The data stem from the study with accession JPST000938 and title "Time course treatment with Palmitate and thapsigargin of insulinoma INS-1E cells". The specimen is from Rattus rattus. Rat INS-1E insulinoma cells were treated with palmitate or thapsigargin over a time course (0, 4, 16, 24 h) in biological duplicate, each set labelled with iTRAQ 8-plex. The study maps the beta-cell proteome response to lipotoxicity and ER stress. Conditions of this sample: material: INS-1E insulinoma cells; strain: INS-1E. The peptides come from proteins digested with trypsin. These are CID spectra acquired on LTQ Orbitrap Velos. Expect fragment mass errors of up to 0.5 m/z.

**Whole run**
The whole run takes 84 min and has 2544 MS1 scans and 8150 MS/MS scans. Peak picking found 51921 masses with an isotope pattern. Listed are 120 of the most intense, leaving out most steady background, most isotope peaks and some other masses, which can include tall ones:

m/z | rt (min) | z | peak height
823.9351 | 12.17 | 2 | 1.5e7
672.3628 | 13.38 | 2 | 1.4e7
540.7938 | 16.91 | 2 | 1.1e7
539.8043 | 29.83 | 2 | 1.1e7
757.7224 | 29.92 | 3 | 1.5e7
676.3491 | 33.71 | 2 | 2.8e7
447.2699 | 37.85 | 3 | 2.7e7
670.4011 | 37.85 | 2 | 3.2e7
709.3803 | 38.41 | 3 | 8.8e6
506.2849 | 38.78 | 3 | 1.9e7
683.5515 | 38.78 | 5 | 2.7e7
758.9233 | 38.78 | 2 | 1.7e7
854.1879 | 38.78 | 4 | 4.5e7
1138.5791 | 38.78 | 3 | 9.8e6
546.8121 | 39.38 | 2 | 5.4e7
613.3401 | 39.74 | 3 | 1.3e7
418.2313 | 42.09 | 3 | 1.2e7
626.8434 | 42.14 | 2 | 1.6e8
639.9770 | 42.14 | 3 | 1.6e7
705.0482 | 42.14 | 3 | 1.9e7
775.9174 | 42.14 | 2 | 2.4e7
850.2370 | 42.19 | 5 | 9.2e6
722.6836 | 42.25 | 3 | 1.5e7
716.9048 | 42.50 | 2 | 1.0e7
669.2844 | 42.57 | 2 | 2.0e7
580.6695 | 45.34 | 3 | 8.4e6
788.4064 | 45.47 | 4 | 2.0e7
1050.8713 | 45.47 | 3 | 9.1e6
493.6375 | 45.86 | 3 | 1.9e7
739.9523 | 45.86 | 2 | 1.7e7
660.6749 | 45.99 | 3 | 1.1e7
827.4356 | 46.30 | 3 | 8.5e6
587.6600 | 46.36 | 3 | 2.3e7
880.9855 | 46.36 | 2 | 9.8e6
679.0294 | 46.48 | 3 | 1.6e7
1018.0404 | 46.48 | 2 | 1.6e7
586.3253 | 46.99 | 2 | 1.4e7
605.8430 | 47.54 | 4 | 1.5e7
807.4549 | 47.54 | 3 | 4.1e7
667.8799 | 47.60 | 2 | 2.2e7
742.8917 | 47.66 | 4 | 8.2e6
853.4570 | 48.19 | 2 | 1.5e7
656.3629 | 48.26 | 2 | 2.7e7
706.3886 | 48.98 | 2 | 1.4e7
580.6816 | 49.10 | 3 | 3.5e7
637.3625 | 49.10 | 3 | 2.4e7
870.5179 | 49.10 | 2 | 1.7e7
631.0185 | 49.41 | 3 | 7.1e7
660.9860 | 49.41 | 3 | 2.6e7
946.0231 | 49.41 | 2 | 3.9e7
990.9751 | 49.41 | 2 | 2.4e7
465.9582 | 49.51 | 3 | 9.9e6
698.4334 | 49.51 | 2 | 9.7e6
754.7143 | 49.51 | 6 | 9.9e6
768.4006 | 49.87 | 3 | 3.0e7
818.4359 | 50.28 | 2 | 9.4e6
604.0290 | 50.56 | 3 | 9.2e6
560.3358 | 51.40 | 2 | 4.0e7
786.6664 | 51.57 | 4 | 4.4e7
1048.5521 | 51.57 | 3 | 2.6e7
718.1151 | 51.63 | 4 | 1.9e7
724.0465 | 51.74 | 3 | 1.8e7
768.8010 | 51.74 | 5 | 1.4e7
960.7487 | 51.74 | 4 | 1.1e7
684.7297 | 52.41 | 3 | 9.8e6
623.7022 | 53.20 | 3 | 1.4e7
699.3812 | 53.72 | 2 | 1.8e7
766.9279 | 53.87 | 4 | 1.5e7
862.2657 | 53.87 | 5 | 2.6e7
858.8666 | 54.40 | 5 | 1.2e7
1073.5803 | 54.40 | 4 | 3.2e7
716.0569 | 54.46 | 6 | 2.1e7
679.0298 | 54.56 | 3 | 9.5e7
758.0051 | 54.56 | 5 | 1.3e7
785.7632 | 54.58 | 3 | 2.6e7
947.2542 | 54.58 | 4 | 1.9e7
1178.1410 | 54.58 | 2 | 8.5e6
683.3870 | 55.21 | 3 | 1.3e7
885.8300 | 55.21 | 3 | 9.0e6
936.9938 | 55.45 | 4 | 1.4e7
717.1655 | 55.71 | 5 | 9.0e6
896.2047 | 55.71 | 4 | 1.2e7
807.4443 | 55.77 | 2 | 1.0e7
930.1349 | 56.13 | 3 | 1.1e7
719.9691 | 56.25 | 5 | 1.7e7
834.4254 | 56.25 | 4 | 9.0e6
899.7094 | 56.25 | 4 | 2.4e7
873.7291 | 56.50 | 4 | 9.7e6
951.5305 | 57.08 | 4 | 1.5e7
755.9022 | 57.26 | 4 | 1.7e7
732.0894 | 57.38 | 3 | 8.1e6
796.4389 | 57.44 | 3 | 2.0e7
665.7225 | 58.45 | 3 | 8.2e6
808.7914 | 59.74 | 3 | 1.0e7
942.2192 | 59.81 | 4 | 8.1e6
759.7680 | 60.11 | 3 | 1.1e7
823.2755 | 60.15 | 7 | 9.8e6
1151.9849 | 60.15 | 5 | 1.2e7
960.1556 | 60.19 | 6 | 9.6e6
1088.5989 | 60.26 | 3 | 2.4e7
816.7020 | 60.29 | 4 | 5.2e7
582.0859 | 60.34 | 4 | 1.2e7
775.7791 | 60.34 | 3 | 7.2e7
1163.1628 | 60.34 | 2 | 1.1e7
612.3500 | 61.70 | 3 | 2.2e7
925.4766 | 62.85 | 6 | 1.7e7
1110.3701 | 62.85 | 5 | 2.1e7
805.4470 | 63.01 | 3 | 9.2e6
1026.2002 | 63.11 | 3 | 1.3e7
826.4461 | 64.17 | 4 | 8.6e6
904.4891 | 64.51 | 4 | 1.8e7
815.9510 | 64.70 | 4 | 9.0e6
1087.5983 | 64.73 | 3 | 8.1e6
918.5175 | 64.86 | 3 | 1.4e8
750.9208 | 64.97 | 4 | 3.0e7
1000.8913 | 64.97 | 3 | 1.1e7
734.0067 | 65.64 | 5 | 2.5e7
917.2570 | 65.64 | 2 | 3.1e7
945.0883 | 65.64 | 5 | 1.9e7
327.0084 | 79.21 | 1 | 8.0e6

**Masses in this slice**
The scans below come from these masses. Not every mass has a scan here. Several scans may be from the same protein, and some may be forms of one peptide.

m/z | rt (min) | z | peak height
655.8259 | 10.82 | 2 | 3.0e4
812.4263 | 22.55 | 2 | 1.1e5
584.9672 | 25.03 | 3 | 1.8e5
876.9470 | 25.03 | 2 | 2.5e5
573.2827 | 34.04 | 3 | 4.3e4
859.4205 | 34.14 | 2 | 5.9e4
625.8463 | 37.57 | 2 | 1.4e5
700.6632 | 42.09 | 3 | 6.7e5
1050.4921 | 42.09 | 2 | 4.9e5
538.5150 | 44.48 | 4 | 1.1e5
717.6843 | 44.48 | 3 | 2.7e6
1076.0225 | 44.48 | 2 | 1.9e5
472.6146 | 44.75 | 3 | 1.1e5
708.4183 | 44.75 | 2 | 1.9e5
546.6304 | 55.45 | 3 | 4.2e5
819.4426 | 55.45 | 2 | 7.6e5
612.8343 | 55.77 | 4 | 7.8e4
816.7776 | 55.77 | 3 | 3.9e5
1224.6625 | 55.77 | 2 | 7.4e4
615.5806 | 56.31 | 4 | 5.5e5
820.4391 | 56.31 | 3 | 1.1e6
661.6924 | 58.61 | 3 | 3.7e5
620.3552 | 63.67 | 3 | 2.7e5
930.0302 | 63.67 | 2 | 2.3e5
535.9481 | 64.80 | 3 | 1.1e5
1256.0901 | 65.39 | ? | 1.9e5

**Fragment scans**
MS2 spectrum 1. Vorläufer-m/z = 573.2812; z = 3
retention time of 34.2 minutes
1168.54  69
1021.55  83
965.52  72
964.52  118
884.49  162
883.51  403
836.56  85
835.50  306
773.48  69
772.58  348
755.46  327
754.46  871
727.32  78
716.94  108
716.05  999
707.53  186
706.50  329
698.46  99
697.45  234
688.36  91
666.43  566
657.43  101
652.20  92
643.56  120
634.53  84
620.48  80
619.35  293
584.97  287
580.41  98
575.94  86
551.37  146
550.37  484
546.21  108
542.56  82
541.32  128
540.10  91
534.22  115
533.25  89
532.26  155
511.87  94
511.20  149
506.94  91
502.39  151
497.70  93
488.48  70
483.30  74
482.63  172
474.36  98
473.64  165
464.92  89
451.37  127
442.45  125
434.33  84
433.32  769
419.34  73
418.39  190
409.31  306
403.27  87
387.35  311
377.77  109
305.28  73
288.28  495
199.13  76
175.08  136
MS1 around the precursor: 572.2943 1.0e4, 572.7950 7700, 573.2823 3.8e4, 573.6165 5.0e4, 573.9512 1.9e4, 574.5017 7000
Assignments:
| m/z | ion |
|---|---|
| 175.08 | y1 +R |
| 288.28 | y2 +L |
| 387.35 | y3 +V |
| 550.37 | y4 +Y |
| 697.45 | y5 +M[Oxidation] |
| 754.46 | y6 +G |
| 377.77 | y6++ |
| 883.51 | y7 +E |
| 442.45 | y7++ |
| 506.94 | y8++ +E |
| 643.56 | y11++ +EGS |
| 433.32 | b1 +[iTRAQ8plex]-Q |
| 619.35 | b3 +EG |
| 706.50 | b4 +S |
| 835.50 | b5 +E |
| 964.52 | b6 +E |
| 1021.55 | b7 +G |
| 511.20 | b7++ |
| 1168.54 | b8 +M[Oxidation] |
| 584.97 | b8++ |
| 666.43 | b9++ +Y |
| 716.05 | b10++ +V |
| 772.58 | b11++ +L |
| 541.32 | y9-H2O++ |
| 634.53 | y11-H2O++ |
| 688.36 | b4-H2O |
| 502.39 | b7-H2O++ |
| 575.94 | b8-H2O++ |
| 657.43 | b9-H2O++ |
| 434.33 | b1 13C |
| 551.37 | y4 13C |
| 620.48 | b3 13C |
| 698.46 | y5 13C |
| 707.53 | b4 13C |
| 755.46 | y6 13C |
| 836.56 | b5 13C |
| 884.49 | y7 13C |
| 965.52 | b6 13C |
Candidate: [iTRAQ8plex]-QEGSEEGM[Oxidation]YVLR (almost certain)
From: Tyrosine-protein kinase (Jak1, A6JRN2, Rattus norvegicus)

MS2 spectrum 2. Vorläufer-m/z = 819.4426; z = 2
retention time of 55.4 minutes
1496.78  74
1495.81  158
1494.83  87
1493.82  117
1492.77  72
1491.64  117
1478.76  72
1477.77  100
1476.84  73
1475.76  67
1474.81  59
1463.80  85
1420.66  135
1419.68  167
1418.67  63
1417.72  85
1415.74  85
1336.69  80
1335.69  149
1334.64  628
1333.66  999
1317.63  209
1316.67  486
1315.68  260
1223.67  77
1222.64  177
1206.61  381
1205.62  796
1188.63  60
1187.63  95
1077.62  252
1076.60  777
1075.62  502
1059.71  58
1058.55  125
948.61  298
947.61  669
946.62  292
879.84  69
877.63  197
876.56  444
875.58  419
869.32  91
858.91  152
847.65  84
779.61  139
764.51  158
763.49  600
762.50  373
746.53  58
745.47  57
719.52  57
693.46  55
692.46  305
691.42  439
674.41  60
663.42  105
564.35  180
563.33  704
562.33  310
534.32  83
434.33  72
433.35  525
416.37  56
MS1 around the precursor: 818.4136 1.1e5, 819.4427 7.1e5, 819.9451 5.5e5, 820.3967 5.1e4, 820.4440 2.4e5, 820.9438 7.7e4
Assignments:
| m/z | ion |
|---|---|
| 416.37 | y3 +LQR |
| 563.33 | y4 +F |
| 692.46 | y5 +E |
| 763.49 | y6 +A |
| 876.56 | y7 +L |
| 947.61 | y8 +A |
| 1076.60 | y9 +E |
| 1205.62 | y10 +E |
| 433.35 | b1 +[iTRAQ8plex]-Q |
| 562.33 | b2 +E |
| 691.42 | b3 +E |
| 762.50 | b4 +A |
| 875.58 | b5 +L |
| 946.62 | b6 +A |
| 1075.62 | b7 +E |
| 1222.64 | b8 +F |
| 1463.80 | b10 +LQ |
| 746.53 | y6-NH3 |
| 1187.63 | y10-H2O |
| 1058.55 | b7-NH3 |
| 534.32 | a2 |
| 663.42 | a3 |
| 434.33 | b1 13C |
| 564.35 | y4 13C |
| 693.46 | y5 13C |
| 764.51 | y6 13C |
| 877.63 | y7 13C |
| 948.61 | y8 13C |
| 1077.62 | y9 13C |
| 1206.61 | y10 13C |
| 1223.67 | b8 13C |
Candidate: [iTRAQ8plex]-QEEALAEFLQR (almost certain)
From: Vacuolar protein sorting-associated protein 18 homolog (Vps18, F7F0E9, Rattus norvegicus)

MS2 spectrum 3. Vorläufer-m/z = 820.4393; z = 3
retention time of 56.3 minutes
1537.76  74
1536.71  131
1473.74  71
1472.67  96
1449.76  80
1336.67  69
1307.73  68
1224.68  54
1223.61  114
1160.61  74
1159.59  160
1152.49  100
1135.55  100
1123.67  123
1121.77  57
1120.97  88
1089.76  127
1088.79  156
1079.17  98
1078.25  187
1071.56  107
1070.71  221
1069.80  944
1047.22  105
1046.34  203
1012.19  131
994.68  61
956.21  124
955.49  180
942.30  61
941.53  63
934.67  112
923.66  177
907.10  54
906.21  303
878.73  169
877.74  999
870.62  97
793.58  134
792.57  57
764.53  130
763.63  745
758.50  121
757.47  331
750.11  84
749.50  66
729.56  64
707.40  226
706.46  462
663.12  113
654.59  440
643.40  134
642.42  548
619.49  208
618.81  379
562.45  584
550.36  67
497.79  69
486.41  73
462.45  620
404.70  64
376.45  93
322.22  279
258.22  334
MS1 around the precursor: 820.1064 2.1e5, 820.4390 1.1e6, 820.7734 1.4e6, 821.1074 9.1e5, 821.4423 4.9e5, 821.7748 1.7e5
Assignments:
| m/z | ion |
|---|---|
| 322.22 | y2 +M[Oxidation]R |
| 550.36 | y4 +LD |
| 706.46 | y6 +GV |
| 934.67 | y8 +ID |
| 1152.49 | y9 +W[Dioxidation] |
| 1223.61 | y10 +A |
| 1336.67 | y11 +L |
| 1536.71 | y13 +AE |
| 376.45 | b1 +[iTRAQ8plex]-A |
| 404.70 | b2++ +K[iTRAQ8plex] |
| 923.66 | b3 +D |
| 462.45 | b3++ |
| 994.68 | b4 +A |
| 497.79 | b4++ |
| 1123.67 | b5 +E |
| 562.45 | b5++ |
| 618.81 | b6++ +L |
| 1307.73 | b7 +A |
| 654.59 | b7++ |
| 763.63 | b8++ +W[Dioxidation] |
| 877.74 | b10++ +ID |
| 906.21 | b11++ +G |
| 955.49 | b12++ +V |
| 1012.19 | b13++ +L |
| 1069.80 | b14++ +D |
| 1135.55 | y9-NH3 |
| 707.40 | y6 13C |
| 1224.68 | y10 13C |
| 1537.76 | y13 13C |
Candidate: [iTRAQ8plex]-AK[iTRAQ8plex]DAELAW[Dioxidation]IDGVLDM[Oxidation]R (highly likely)
From: Cleavage and polyadenylation specificity factor subunit 2 (Cpsf2, A0A0G2KA08, Rattus norvegicus)

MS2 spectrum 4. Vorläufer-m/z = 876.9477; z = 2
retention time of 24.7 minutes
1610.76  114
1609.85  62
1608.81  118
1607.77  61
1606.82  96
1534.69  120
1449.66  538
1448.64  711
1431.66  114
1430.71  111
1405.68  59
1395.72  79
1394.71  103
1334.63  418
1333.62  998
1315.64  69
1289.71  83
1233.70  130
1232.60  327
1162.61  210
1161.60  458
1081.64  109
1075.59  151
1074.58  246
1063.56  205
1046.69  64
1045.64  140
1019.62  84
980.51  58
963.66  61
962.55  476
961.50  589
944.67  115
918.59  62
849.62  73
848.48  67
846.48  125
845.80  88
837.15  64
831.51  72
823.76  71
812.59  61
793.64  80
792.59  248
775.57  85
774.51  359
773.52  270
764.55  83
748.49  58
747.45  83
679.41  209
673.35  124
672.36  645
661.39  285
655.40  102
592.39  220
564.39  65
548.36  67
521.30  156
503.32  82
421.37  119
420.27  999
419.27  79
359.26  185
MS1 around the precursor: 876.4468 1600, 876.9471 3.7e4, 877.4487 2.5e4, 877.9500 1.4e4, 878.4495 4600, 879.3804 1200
Assignments:
| m/z | ion |
|---|---|
| 359.26 | y3 +SPR |
| 672.36 | y6 +PSE |
| 773.52 | y7 +T |
| 961.50 | y9 +ST |
| 1074.58 | y10 +L |
| 1161.60 | y11 +S |
| 1232.60 | y12 +A |
| 1333.62 | y13 +T |
| 420.27 | b1 +[iTRAQ8plex]-D |
| 521.30 | b2 +T |
| 592.39 | b3 +A |
| 679.41 | b4 +S |
| 792.59 | b5 +L |
| 980.51 | b7 +ST |
| 1081.64 | b8 +T |
| 1394.71 | b11 +PSE |
| 655.40 | y6-NH3 |
| 1315.64 | y13-H2O |
| 503.32 | b2-H2O |
| 661.39 | b4-H2O |
| 774.51 | b5-H2O |
| 1063.56 | b8-H2O |
| 564.39 | a3 |
| 764.55 | a5 |
| 421.37 | b1 13C |
| 673.35 | y6 13C |
| 775.57 | b5-H2O 13C |
| 793.64 | b5 13C |
| 1075.59 | y10 13C |
| 1162.61 | y11 13C |
| 1233.70 | y12 13C |
| 1334.63 | y13 13C |
| 1395.72 | b11 13C |
Candidate: [iTRAQ8plex]-DTASLSTTPSESPR (almost certain)
From: Isoform 2 of Gephyrin (Gphn, Q03555-3, Rattus norvegicus) (or a close relative)

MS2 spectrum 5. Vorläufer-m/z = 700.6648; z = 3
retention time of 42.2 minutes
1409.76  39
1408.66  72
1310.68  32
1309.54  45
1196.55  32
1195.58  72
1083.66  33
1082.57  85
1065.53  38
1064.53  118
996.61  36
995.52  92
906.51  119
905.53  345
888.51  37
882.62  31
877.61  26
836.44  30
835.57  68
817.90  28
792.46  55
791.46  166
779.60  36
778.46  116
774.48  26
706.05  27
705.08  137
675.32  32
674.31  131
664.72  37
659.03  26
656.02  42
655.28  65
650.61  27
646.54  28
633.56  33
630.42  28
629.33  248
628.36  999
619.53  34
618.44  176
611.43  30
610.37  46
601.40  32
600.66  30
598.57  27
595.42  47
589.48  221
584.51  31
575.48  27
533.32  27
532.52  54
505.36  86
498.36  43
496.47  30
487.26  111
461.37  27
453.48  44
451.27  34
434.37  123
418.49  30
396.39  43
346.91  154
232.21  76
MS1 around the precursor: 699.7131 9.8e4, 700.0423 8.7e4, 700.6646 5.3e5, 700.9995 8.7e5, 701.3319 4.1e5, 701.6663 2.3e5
Assignments:
| m/z | ion |
|---|---|
| 232.21 | y2 +GR |
| 595.42 | y5 +TM[Oxidation]D |
| 346.91 | y6++ +P |
| 791.46 | y7 +V |
| 396.39 | y7++ |
| 905.53 | y8 +N |
| 453.48 | y8++ |
| 633.56 | y11++ +C[Carbamidomethyl]SI |
| 434.37 | b1 +[iTRAQ8plex]-E |
| 505.36 | b2 +A |
| 618.44 | b3 +L |
| 778.46 | b4 +C[Carbamidomethyl] |
| 835.57 | b5 +G |
| 995.52 | b6 +C[Carbamidomethyl] |
| 1082.57 | b7 +S |
| 1195.58 | b8 +I |
| 1309.54 | b9 +N |
| 1408.66 | b10 +V |
| 705.08 | b10++ |
| 877.61 | b13++ +PTM[Oxidation] |
| 674.31 | y6-H2O |
| 774.48 | y7-NH3 |
| 487.26 | b2-H2O |
| 1064.53 | b7-H2O |
| 589.48 | b8-H2O++ |
| 619.53 | b3 13C |
| 779.60 | b4 13C |
| 792.46 | y7 13C |
| 836.44 | b5 13C |
| 906.51 | y8 13C |
| 996.61 | b6 13C |
| 1065.53 | b7-H2O 13C |
| 1083.66 | b7 13C |
| 1196.55 | b8 13C |
| 1310.68 | b9 13C |
| 1409.76 | b10 13C |
Candidate: [iTRAQ8plex]-EALC[Carbamidomethyl]GC[Carbamidomethyl]SINVPTM[Oxidation]DGR (almost certain)
From: DnaJ (Hsp40) homolog, subfamily B, member 4 (Dnajb4, A0A9K3Y755, Rattus norvegicus)

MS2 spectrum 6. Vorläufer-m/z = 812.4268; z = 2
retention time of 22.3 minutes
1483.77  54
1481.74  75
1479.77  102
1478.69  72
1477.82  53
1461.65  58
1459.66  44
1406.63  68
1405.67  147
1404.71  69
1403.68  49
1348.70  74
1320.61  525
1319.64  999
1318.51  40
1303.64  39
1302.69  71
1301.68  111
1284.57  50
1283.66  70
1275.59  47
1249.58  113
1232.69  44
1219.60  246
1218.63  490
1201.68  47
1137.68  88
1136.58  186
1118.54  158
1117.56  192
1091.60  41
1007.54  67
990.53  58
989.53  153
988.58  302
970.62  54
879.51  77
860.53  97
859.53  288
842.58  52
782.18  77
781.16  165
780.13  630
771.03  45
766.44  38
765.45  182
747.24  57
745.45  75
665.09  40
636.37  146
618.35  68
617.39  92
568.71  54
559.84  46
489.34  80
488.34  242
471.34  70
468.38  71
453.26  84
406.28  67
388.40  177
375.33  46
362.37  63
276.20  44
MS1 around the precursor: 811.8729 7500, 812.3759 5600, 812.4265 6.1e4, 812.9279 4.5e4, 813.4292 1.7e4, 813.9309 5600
Assignments:
| m/z | ion |
|---|---|
| 276.20 | y2 +TR |
| 375.33 | y3 +V |
| 488.34 | y4 +L |
| 617.39 | y5 +E |
| 745.45 | y6 +Q |
| 859.53 | y7 +N |
| 988.58 | y8 +E |
| 1117.56 | y9 +E |
| 1218.63 | y10 +T |
| 406.28 | b1 +[iTRAQ8plex]-T |
| 636.37 | b3 +TE |
| 765.45 | b4 +E |
| 879.51 | b5 +N |
| 1007.54 | b6 +Q |
| 1136.58 | b7 +E |
| 1249.58 | b8 +L |
| 1348.70 | b9 +V |
| 471.34 | y4-NH3 |
| 970.62 | y8-H2O |
| 1201.68 | y10-NH3 |
| 1232.69 | b8-NH3 |
| 766.44 | b4 13C |
| 860.53 | y7 13C |
| 1137.68 | b7 13C |
| 1219.60 | y10 13C |
Candidate: [iTRAQ8plex]-TTEENQELVTR (almost certain)
From: Autophagy-related protein 16-1 (Atg16l1, A0A0G2K9U6, Rattus norvegicus)

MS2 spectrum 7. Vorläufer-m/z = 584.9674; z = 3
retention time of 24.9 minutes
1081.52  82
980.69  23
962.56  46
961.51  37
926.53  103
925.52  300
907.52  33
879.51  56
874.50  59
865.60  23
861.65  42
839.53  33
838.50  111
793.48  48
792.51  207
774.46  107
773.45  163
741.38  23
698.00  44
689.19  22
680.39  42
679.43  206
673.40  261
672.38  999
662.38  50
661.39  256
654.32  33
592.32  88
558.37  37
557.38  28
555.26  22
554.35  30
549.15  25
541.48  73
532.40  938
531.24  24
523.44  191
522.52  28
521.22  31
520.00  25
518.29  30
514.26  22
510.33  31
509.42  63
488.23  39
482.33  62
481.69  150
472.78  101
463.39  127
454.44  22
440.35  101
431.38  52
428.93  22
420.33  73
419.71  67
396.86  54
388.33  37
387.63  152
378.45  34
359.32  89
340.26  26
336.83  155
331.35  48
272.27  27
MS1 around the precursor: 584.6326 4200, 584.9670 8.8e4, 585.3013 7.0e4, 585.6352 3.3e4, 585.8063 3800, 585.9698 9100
Same neutral mass as scan 4, at another charge and at about the same time. The peaks in common include scan 4's b4, b5, b7, b8, y3, y6, y7 and y9.
Assignments:
| m/z | ion |
|---|---|
| 272.27 | y2 +PR |
| 359.32 | y3 +S |
| 488.23 | y4 +E |
| 672.38 | y6 +PS |
| 336.83 | y6++ |
| 773.45 | y7 +T |
| 387.63 | y7++ |
| 874.50 | y8 +T |
| 961.51 | y9 +S |
| 420.33 | b1 +[iTRAQ8plex]-D |
| 592.32 | b3 +TA |
| 679.43 | b4 +S |
| 792.51 | b5 +L |
| 879.51 | b6 +S |
| 440.35 | b6++ |
| 980.69 | b7 +T |
| 1081.52 | b8 +T |
| 541.48 | b8++ |
| 698.00 | b11++ +PSE |
| 741.38 | b12++ +S |
| 557.38 | y5-H2O |
| 661.39 | b4-H2O |
| 962.56 | b7-H2O |
| 532.40 | b8-H2O++ |
| 481.69 | y9++ or b7-H2O++ |
| 662.38 | b4-H2O 13C |
| 673.40 | y6 13C |
| 680.39 | b4 13C |
| 793.48 | b5 13C |
Candidate: [iTRAQ8plex]-DTASLSTTPSESPR (almost certain)
From: Isoform 2 of Gephyrin (Gphn, Q03555-3, Rattus norvegicus) (or a close relative)

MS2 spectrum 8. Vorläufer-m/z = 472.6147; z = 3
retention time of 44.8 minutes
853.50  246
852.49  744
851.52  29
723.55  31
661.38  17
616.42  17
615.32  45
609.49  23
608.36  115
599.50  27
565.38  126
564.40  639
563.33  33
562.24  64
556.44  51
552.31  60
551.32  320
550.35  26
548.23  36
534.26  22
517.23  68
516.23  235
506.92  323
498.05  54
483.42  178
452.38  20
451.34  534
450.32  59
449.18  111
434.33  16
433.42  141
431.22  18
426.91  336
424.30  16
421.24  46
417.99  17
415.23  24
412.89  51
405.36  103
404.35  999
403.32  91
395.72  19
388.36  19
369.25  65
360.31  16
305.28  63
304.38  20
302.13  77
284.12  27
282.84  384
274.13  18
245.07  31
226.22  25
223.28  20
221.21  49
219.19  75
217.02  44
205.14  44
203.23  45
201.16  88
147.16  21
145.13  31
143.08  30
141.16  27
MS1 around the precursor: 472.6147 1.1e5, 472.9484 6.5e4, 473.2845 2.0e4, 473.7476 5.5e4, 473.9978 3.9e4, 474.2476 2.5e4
Assignments:
| m/z | ion |
|---|---|
| 451.34 | y1 +K[iTRAQ8plex] |
| 564.40 | y2 +I |
| 282.84 | y2++ |
| 433.42 | y5++ +GN[Deamidated]E |
| 506.92 | y6++ +F |
| 404.35 | b1 +[iTRAQ8plex]-V |
| 551.32 | b2 +F |
| 608.36 | b3 +G |
| 723.55 | b4 +N[Deamidated] |
| 852.49 | b5 +E |
| 426.91 | b5++ |
| 483.42 | b6++ +I |
| 405.36 | b1 13C |
| 452.38 | y1 13C |
| 552.31 | b2 13C |
| 565.38 | y2 13C |
| 609.49 | b3 13C |
| 853.50 | b5 13C |
Candidate: [iTRAQ8plex]-VFGN[Deamidated]EIK[iTRAQ8plex] (highly likely)
From: Nucleolin (Ncl, P13383, Rattus norvegicus)

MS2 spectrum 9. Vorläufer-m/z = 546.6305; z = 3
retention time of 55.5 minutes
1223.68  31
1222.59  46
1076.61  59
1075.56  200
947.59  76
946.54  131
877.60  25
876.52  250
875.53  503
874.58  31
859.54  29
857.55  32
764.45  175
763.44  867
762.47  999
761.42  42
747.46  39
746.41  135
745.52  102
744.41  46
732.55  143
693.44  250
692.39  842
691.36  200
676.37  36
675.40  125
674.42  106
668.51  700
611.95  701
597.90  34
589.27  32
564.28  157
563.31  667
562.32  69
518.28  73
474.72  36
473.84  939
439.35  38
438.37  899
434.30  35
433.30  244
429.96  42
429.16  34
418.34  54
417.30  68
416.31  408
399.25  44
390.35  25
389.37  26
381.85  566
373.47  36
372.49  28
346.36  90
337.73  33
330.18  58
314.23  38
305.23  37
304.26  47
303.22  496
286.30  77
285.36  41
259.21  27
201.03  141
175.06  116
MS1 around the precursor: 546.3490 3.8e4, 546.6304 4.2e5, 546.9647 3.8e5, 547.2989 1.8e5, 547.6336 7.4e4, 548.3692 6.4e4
The same neutral mass as scan 2, in a different charge state and at about the same time. Recurring here: that scan's b4, b5, b6, b7, b8, y3, y4 and y5.
Assignments:
| m/z | ion |
|---|---|
| 175.06 | y1 +R |
| 303.22 | y2 +Q |
| 416.31 | y3 +L |
| 563.31 | y4 +F |
| 692.39 | y5 +E |
| 433.30 | b1 +[iTRAQ8plex]-Q |
| 562.32 | b2 +E |
| 691.36 | b3 +E |
| 346.36 | b3++ |
| 762.47 | b4 +A |
| 875.53 | b5 +L |
| 438.37 | b5++ |
| 946.54 | b6 +A |
| 473.84 | b6++ |
| 1075.56 | b7 +E |
| 1222.59 | b8 +F |
| 611.95 | b8++ |
| 668.51 | b9++ +L |
| 732.55 | b10++ +Q |
| 399.25 | y3-NH3 |
| 675.40 | y5-NH3 |
| 746.41 | y6-NH3 |
| 859.54 | y7-NH3 |
| 744.41 | b4-H2O |
| 857.55 | b5-H2O |
| 381.85 | b4++ or y6++ |
| 674.42 | y5-H2O or b3-NH3 |
| 745.52 | y6-H2O or b4-NH3 |
| 417.30 | y3 13C |
| 434.30 | b1 13C |
| 564.28 | y4 13C |
| 676.37 | y5-NH3 13C |
| 693.44 | y5 13C |
| 747.46 | y6-NH3 13C |
| 1223.68 | b8 13C |
Candidate: [iTRAQ8plex]-QEEALAEFLQR (almost certain)
From: Vacuolar protein sorting-associated protein 18 homolog (Vps18, F7F0E9, Rattus norvegicus)

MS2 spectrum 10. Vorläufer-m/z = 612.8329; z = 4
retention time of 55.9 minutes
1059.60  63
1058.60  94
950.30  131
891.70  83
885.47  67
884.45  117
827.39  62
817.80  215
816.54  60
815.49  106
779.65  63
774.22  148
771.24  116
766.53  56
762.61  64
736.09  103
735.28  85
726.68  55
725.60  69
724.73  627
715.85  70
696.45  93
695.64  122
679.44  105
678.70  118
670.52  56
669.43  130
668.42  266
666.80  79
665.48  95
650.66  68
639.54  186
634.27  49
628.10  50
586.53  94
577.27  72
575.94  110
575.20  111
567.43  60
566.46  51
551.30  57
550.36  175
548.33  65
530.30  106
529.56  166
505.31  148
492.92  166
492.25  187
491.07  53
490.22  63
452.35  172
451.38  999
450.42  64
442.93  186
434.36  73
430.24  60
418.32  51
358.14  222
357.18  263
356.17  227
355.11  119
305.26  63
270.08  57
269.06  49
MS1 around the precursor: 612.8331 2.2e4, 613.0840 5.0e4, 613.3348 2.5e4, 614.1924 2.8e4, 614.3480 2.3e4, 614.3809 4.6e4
Assignments:
| m/z | ion |
|---|---|
| 451.38 | y1 +K[iTRAQ8plex] |
| 550.36 | y2 +V |
| 665.48 | y3 +D |
| 779.65 | y4 +N |
| 639.54 | y9++ |
| 724.73 | y11++ +GL |
| 774.22 | y12++ +V |
| 817.80 | y13++ +S |
| 505.31 | b2 +[iTRAQ8plex]-EA |
| 668.42 | b3 +Y |
| 815.49 | b4 +F |
| 1058.60 | b7 +SVG |
| 586.53 | b8++ +L |
| 771.24 | b12++ |
| 950.30 | b15++ +END |
| 884.45 | b5-H2O |
| 452.35 | y1 13C |
| 551.30 | y2 13C |
| 669.43 | b3 13C |
| 816.54 | b4 13C |
| 885.47 | b5-H2O 13C |
| 1059.60 | b7 13C |
Candidate: [iTRAQ8plex]-EAYFSVGLQGIAENDVK[iTRAQ8plex] (almost certain)
From: Presequence protease, mitochondrial (Pitrm1, A0A0G2K6D5, Rattus norvegicus)

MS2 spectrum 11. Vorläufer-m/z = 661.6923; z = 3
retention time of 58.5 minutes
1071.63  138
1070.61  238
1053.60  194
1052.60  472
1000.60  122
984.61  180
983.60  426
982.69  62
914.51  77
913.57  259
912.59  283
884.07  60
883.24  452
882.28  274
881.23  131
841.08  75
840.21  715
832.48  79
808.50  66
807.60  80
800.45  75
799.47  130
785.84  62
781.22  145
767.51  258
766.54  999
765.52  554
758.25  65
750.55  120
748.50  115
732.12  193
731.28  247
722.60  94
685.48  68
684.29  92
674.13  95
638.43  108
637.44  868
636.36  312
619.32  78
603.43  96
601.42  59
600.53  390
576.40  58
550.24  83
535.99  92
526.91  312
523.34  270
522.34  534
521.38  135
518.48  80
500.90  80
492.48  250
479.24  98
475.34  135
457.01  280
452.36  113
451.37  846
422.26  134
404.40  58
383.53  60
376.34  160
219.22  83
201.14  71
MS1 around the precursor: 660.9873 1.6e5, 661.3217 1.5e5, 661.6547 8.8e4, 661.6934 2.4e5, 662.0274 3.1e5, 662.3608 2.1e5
Assignments:
| m/z | ion |
|---|---|
| 451.37 | y1 +K[iTRAQ8plex] |
| 522.34 | y2 +A |
| 637.44 | y3 +D |
| 766.54 | y4 +E |
| 913.57 | y5 +F |
| 1000.60 | y6 +S |
| 500.90 | y6++ |
| 376.34 | b1 +[iTRAQ8plex]-A |
| 636.36 | b3 +FI |
| 765.52 | b4 +E |
| 912.59 | b5 +F |
| 983.60 | b6 +A |
| 1070.61 | b7 +S |
| 535.99 | b7++ |
| 674.13 | b9++ +FE |
| 1052.60 | b7-H2O |
| 526.91 | b7-H2O++ |
| 600.53 | b8-H2O++ |
| 722.60 | b10-H2O++ or y10-NH3++ |
| 731.28 | b10++ or y10++ |
| 748.50 | y4-H2O or b4-NH3 |
| 452.36 | y1 13C |
| 638.43 | y3 13C |
| 767.51 | y4 13C |
| 914.51 | y5 13C |
| 984.61 | b6 13C |
| 1053.60 | b7-H2O 13C |
Candidate: [iTRAQ8plex]-AFIEFASFEDAK[iTRAQ8plex] (almost certain)
From: Nucleolin (Ncl, P13383, Rattus norvegicus)

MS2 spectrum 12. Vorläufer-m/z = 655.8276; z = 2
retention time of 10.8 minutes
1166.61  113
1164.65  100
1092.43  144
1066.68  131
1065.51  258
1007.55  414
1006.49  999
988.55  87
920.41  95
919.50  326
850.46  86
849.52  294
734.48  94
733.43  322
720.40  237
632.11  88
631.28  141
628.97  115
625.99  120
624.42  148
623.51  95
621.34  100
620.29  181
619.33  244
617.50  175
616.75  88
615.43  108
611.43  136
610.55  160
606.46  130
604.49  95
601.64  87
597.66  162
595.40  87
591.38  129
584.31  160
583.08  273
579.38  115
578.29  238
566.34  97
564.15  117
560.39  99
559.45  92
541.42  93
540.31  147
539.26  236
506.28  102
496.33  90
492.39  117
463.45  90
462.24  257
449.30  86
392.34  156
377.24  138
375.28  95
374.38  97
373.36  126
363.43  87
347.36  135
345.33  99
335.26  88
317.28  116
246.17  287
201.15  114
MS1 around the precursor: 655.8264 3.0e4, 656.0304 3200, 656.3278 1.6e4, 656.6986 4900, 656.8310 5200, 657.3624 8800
Assignments:
| m/z | ion |
|---|---|
| 246.17 | y2 +AR |
| 462.24 | y4 +SE |
| 591.38 | y5 +E |
| 733.43 | y7 +AA |
| 919.50 | y9 +GE |
| 392.34 | b1 +[iTRAQ8plex]-S |
| 449.30 | b2 +G |
| 578.29 | b3 +E |
| 720.40 | b5 +AA |
| 849.52 | b6 +E |
| 1065.51 | b8 +SE |
| 560.39 | b3-H2O |
| 631.28 | b4-H2O |
| 579.38 | b3 13C |
| 734.48 | y7 13C |
| 850.46 | b6 13C |
| 920.41 | y9 13C |
| 1066.68 | b8 13C |
Candidate: [iTRAQ8plex]-SGEAAESEAR (almost certain)
From: Chromobox 4 (Cbx4, A0A8I6ACN6, Rattus norvegicus)

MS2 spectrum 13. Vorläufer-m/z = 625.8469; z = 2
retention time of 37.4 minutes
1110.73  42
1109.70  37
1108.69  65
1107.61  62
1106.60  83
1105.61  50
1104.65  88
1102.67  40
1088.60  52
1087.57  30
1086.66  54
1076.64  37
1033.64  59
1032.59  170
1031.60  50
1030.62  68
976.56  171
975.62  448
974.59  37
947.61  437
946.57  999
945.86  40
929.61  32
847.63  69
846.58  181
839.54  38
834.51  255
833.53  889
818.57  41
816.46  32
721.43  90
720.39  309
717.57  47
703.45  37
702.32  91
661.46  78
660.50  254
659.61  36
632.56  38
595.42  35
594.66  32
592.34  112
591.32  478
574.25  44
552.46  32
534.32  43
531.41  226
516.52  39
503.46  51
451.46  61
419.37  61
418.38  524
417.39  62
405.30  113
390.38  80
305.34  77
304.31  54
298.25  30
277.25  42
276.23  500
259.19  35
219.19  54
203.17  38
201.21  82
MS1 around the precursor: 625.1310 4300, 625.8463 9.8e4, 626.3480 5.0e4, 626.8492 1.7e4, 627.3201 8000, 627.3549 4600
Assignments:
| m/z | ion |
|---|---|
| 276.23 | y2 +TR |
| 405.30 | y3 +E |
| 534.32 | y4 +E |
| 591.32 | y5 +G |
| 720.39 | y6 +E |
| 833.53 | y7 +L |
| 417.39 | y7++ |
| 418.38 | b1 +[iTRAQ8plex]-L |
| 531.41 | b2 +L |
| 660.50 | b3 +E |
| 717.57 | b4 +G |
| 846.58 | b5 +E |
| 975.62 | b6 +E |
| 1076.64 | b7 +T |
| 574.25 | y5-NH3 |
| 702.32 | y6-H2O |
| 816.46 | y7-NH3 |
| 390.38 | a1 |
| 503.46 | a2 |
| 632.56 | a3 |
| 818.57 | a5 |
| 419.37 | b1 13C |
| 592.34 | y5 13C |
| 661.46 | b3 13C |
| 721.43 | y6 13C |
| 834.51 | y7 13C |
| 847.63 | b5 13C |
| 976.56 | b6 13C |
Candidate: [iTRAQ8plex]-LLEGEETR (almost certain)
From: Alpha-internexin (Ina, P23565, Rattus norvegicus) (or a close relative)

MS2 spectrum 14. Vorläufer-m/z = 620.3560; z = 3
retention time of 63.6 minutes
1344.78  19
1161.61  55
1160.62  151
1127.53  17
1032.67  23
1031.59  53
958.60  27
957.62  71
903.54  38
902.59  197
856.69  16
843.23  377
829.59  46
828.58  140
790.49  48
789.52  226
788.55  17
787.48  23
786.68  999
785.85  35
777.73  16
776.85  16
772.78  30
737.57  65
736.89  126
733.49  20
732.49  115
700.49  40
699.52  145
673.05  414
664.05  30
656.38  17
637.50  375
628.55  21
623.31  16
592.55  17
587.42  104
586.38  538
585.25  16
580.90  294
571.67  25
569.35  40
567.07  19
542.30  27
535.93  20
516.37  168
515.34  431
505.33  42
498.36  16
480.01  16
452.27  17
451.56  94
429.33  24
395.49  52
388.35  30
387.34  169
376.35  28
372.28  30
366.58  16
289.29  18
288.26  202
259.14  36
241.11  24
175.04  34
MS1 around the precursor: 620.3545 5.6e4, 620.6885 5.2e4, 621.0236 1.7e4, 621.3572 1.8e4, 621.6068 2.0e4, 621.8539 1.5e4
Assignments:
| m/z | ion |
|---|---|
| 175.04 | y1 +R |
| 288.26 | y2 +L |
| 387.34 | y3 +V |
| 515.34 | y4 +Q |
| 586.38 | y5 +A |
| 699.52 | y6 +L |
| 828.58 | y7 +E |
| 957.62 | y8 +E |
| 376.35 | b1 +[iTRAQ8plex]-A |
| 505.33 | b2 +E |
| 732.49 | b4 +NL |
| 789.52 | b5 +G |
| 902.59 | b6 +L |
| 1031.59 | b7 +E |
| 1160.62 | b8 +E |
| 580.90 | b8++ |
| 637.50 | b9++ +L |
| 1344.78 | b10 +A |
| 673.05 | b10++ |
| 736.89 | b11++ +Q |
| 786.68 | b12++ +V |
| 843.23 | b13++ +L |
| 569.35 | y5-NH3 |
| 628.55 | b9-H2O++ |
| 664.05 | b10-H2O++ |
| 388.35 | y3 13C |
| 587.42 | y5 13C |
| 700.49 | y6 13C |
| 733.49 | b4 13C |
| 790.49 | b5 13C |
| 829.59 | y7 13C |
| 903.54 | b6 13C |
| 958.60 | y8 13C |
| 1032.67 | b7 13C |
| 1161.61 | b8 13C |
Candidate: [iTRAQ8plex]-AENLGLEELAQVLR (almost certain)
From: RNA pseudouridylate synthase domain containing 3 (Predicted), isoform CRA_b (Rpusd3, A6IBR5, Rattus norvegicus)

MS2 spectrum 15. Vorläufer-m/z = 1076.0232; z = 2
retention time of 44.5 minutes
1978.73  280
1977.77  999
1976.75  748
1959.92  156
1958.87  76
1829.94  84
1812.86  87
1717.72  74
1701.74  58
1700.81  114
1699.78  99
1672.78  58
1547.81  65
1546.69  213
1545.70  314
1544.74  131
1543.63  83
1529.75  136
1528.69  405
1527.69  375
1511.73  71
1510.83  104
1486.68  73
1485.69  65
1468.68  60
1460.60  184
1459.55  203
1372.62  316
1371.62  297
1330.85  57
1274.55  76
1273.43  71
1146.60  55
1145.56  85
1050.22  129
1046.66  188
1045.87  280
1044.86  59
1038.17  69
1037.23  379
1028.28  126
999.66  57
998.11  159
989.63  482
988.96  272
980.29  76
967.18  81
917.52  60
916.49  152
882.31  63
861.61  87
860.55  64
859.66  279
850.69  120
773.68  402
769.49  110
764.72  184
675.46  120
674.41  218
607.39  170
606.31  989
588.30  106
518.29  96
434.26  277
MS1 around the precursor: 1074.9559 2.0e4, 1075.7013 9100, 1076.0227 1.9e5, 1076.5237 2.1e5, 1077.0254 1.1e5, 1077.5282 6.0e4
Assignments:
| m/z | ion |
|---|---|
| 1545.70 | y12 |
| 773.68 | y12++ |
| 1717.72 | y14 +GD |
| 859.66 | y14++ |
| 434.26 | b1 +[iTRAQ8plex]-E |
| 606.31 | b3 +GD |
| 769.49 | b4 +Y |
| 916.49 | b5 +F |
| 1145.56 | b7 +TQ |
| 1273.43 | b8 +Q |
| 1459.55 | b10 +GE |
| 1976.75 | b14 |
| 988.96 | b14++ |
| 674.41 | y5-H2O |
| 1527.69 | y12-H2O |
| 1528.69 | y12-NH3 |
| 1699.78 | y14-H2O |
| 1700.81 | y14-NH3 |
| 588.30 | b3-H2O |
| 1958.87 | b14-H2O |
| 1959.92 | b14-NH3 |
| 607.39 | b3 13C |
| 675.46 | y5-H2O 13C |
| 917.52 | b5 13C |
| 1146.60 | b7 13C |
| 1460.60 | b10 13C |
| 1529.75 | y12-NH3 13C |
| 1546.69 | y12 13C |
| 1701.74 | y14-NH3 13C |
| 1977.77 | b14 13C |
Candidate: [iTRAQ8plex]-EGDYFTQQGEFRVDR (almost certain)
From: dolichyl-diphosphooligosaccharide--protein glycotransferase (Stt3b, A0ABK0L9F4, Rattus norvegicus)

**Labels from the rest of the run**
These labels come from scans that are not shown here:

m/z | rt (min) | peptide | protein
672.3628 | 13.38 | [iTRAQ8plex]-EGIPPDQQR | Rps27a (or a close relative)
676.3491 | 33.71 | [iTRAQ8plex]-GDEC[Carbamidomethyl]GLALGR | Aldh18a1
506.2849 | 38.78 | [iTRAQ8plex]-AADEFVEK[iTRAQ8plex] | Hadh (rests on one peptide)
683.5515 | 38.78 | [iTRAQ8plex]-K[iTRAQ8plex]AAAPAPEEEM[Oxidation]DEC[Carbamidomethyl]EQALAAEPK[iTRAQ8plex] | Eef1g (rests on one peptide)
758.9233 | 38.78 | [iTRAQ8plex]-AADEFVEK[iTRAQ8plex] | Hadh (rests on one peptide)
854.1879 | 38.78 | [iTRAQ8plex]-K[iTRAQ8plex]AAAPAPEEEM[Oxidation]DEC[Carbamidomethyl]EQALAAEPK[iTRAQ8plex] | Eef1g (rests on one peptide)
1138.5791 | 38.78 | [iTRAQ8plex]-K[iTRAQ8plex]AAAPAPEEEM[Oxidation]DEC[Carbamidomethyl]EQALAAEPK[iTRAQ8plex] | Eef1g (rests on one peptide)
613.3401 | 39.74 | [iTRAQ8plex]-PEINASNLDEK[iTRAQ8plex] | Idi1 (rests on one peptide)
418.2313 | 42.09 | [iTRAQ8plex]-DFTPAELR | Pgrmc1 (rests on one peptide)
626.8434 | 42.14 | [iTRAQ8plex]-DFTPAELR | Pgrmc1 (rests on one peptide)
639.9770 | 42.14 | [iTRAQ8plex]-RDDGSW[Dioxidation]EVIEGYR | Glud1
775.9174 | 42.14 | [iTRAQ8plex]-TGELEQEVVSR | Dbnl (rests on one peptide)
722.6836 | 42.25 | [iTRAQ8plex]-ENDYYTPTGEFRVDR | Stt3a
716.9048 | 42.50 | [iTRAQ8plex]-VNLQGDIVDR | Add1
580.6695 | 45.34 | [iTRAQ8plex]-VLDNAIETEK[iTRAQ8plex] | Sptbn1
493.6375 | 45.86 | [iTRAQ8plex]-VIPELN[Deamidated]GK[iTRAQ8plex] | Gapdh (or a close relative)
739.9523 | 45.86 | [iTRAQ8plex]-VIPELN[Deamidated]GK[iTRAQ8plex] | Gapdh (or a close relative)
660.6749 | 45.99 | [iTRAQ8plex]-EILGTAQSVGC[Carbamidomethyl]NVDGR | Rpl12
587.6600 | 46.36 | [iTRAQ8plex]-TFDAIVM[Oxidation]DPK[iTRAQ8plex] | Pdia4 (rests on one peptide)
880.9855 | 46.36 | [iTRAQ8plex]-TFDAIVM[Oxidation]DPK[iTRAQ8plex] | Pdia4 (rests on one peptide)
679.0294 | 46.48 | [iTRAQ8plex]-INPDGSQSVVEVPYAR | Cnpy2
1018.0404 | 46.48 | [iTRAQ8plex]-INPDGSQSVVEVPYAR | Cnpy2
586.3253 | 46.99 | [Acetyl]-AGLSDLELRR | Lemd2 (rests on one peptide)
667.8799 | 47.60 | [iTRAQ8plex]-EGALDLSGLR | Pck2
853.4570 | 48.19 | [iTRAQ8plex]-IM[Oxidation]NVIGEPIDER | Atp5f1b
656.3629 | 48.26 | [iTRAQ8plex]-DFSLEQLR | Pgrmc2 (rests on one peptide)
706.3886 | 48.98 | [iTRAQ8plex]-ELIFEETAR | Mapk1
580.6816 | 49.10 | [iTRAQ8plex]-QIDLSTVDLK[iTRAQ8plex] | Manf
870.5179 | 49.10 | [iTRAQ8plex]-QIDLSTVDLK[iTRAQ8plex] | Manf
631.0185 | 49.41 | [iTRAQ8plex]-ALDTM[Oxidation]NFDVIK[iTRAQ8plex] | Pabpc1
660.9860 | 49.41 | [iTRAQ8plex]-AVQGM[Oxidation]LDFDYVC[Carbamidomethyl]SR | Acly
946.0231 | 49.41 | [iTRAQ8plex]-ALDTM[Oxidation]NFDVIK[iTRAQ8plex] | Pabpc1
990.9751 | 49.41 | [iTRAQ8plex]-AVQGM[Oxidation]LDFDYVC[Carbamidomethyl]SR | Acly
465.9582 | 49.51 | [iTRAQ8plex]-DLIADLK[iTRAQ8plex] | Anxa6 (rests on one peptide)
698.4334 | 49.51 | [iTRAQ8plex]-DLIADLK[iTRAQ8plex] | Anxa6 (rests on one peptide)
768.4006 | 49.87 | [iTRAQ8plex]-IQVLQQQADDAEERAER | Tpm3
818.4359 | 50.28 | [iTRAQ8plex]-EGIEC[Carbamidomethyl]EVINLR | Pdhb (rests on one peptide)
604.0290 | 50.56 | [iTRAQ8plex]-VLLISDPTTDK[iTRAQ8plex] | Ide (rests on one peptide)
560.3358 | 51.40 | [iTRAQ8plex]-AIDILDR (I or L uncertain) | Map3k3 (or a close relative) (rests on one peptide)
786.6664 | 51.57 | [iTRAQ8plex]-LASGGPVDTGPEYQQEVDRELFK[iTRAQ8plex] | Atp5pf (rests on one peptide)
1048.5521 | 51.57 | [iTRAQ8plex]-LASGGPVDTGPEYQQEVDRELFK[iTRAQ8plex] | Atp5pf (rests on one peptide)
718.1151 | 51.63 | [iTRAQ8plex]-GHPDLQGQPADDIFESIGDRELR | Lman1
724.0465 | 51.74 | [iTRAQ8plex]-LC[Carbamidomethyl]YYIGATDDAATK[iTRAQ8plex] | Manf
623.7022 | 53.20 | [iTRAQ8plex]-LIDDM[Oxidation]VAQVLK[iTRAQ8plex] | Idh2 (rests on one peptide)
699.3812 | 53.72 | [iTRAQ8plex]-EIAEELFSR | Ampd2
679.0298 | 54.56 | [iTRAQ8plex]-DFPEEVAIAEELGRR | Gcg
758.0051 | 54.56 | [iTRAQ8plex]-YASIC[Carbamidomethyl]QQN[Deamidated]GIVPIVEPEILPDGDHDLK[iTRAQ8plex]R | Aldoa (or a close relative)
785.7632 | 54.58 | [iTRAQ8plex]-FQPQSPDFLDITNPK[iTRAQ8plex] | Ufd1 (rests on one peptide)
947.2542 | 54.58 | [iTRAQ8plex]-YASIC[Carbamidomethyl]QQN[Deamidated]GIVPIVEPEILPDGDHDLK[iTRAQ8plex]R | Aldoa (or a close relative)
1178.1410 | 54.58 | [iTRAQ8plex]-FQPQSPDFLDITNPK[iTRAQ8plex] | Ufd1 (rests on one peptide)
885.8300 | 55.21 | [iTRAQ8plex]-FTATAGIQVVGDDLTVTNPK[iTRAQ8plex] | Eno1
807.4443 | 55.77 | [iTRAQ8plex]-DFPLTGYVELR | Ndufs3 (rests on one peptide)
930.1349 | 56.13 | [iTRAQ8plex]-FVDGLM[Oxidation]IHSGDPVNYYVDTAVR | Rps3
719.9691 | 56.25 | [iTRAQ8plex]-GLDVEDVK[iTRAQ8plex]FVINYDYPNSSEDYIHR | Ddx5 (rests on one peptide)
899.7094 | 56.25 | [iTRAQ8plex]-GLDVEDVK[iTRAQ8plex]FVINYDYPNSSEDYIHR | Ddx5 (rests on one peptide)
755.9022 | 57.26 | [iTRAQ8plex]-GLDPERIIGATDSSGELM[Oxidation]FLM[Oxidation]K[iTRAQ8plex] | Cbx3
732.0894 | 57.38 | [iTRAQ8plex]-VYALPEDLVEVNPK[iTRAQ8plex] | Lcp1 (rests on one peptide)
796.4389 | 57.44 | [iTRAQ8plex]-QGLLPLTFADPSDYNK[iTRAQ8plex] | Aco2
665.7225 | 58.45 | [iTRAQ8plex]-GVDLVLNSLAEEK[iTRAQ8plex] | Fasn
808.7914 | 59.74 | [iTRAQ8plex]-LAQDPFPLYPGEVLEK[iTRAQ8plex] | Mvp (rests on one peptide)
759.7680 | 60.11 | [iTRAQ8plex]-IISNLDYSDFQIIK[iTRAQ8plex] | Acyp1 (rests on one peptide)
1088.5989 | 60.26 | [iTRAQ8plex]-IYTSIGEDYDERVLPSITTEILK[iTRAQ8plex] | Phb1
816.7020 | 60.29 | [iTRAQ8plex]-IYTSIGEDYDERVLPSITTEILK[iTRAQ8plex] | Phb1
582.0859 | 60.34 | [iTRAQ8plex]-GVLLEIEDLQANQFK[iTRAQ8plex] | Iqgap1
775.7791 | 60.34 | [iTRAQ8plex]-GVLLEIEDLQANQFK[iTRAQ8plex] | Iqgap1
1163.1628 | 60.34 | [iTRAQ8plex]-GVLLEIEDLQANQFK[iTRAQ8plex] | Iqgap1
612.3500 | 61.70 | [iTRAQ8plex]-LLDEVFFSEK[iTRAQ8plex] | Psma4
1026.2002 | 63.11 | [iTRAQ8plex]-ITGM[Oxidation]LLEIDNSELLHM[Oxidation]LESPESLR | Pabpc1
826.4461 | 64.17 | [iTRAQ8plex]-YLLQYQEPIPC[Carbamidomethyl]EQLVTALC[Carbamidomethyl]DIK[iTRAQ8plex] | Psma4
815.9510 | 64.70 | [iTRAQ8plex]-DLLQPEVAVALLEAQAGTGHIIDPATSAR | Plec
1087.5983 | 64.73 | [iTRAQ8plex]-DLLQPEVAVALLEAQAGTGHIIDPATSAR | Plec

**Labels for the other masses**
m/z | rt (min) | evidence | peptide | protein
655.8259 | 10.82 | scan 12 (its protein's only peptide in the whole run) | [iTRAQ8plex]-SGEAAESEAR | Cbx4 (rests on one peptide)
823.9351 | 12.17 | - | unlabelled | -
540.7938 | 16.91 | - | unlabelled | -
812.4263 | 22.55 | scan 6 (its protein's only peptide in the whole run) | [iTRAQ8plex]-TTEENQELVTR | Atg16l1 (rests on one peptide)
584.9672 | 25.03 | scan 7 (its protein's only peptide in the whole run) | [iTRAQ8plex]-DTASLSTTPSESPR | Gphn (or a close relative) (rests on one peptide)
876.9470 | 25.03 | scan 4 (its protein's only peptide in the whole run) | [iTRAQ8plex]-DTASLSTTPSESPR | Gphn (or a close relative) (rests on one peptide)
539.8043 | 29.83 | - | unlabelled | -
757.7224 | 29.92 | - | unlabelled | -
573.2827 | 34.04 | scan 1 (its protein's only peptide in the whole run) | [iTRAQ8plex]-QEGSEEGM[Oxidation]YVLR | Jak1 (rests on one peptide)
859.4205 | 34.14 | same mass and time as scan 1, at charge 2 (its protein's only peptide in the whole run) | [iTRAQ8plex]-QEGSEEGM[Oxidation]YVLR | Jak1 (rests on one peptide)
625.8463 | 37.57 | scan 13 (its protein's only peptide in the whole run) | [iTRAQ8plex]-LLEGEETR | Ina (or a close relative) (rests on one peptide)
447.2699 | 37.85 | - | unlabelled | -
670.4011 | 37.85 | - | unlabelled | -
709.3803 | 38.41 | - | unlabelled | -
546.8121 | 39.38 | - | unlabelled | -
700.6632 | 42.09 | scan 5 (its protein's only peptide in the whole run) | [iTRAQ8plex]-EALC[Carbamidomethyl]GC[Carbamidomethyl]SINVPTM[Oxidation]DGR | Dnajb4 (rests on one peptide)
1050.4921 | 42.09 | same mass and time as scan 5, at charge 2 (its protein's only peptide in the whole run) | [iTRAQ8plex]-EALC[Carbamidomethyl]GC[Carbamidomethyl]SINVPTM[Oxidation]DGR | Dnajb4 (rests on one peptide)
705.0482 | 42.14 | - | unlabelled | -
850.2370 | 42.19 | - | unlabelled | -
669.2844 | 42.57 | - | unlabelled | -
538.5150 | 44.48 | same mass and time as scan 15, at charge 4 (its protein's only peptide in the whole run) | [iTRAQ8plex]-EGDYFTQQGEFRVDR | Stt3b (rests on one peptide)
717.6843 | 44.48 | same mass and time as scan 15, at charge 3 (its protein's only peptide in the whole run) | [iTRAQ8plex]-EGDYFTQQGEFRVDR | Stt3b (rests on one peptide)
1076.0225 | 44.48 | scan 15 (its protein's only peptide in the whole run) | [iTRAQ8plex]-EGDYFTQQGEFRVDR | Stt3b (rests on one peptide)
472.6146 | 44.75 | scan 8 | [iTRAQ8plex]-VFGN[Deamidated]EIK[iTRAQ8plex] | Ncl
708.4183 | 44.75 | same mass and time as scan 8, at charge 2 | [iTRAQ8plex]-VFGN[Deamidated]EIK[iTRAQ8plex] | Ncl
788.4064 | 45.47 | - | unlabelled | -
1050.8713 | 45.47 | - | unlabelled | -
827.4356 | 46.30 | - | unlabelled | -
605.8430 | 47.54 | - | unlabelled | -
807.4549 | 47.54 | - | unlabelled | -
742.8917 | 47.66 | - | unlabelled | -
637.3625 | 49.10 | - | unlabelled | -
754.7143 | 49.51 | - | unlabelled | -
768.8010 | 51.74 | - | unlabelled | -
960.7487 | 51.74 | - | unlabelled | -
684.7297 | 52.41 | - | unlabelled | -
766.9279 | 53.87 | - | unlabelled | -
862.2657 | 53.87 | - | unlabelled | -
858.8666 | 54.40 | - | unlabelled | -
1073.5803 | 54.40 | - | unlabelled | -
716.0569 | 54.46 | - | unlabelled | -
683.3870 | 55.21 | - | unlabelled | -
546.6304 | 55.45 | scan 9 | [iTRAQ8plex]-QEEALAEFLQR | Vps18
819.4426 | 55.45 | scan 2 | [iTRAQ8plex]-QEEALAEFLQR | Vps18
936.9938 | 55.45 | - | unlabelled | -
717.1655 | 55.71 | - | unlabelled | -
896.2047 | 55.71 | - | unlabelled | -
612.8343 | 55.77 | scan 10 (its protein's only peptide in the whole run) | [iTRAQ8plex]-EAYFSVGLQGIAENDVK[iTRAQ8plex] | Pitrm1 (rests on one peptide)
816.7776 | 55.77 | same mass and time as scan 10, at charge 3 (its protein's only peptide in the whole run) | [iTRAQ8plex]-EAYFSVGLQGIAENDVK[iTRAQ8plex] | Pitrm1 (rests on one peptide)
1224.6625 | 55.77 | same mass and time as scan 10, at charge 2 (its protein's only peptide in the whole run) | [iTRAQ8plex]-EAYFSVGLQGIAENDVK[iTRAQ8plex] | Pitrm1 (rests on one peptide)
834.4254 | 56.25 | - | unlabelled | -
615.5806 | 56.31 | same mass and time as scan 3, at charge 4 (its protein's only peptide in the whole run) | [iTRAQ8plex]-AK[iTRAQ8plex]DAELAW[Dioxidation]IDGVLDM[Oxidation]R | Cpsf2 (rests on one peptide)
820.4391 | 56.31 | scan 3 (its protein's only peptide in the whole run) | [iTRAQ8plex]-AK[iTRAQ8plex]DAELAW[Dioxidation]IDGVLDM[Oxidation]R | Cpsf2 (rests on one peptide)
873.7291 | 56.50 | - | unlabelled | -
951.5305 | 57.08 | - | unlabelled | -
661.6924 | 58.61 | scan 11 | [iTRAQ8plex]-AFIEFASFEDAK[iTRAQ8plex] | Ncl
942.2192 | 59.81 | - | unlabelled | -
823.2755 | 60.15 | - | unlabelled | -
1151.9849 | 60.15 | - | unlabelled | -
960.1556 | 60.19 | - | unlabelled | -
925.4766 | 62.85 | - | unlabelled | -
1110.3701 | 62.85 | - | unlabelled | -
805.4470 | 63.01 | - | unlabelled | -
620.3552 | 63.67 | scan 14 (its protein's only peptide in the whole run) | [iTRAQ8plex]-AENLGLEELAQVLR | Rpusd3 (rests on one peptide)
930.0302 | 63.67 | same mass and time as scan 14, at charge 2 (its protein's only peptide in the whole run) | [iTRAQ8plex]-AENLGLEELAQVLR | Rpusd3 (rests on one peptide)
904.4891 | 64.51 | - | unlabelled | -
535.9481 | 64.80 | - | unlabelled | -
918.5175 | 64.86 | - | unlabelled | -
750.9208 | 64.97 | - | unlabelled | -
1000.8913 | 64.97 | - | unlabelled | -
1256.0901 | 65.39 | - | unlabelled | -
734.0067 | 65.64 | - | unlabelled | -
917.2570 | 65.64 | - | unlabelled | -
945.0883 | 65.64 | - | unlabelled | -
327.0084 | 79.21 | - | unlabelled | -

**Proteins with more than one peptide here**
- Scans 8 and 11: 2 peptides of Nucleolin (Ncl, P13383, Rattus norvegicus). These scans cover residues 375-381 and 529-540 of its 713 residues.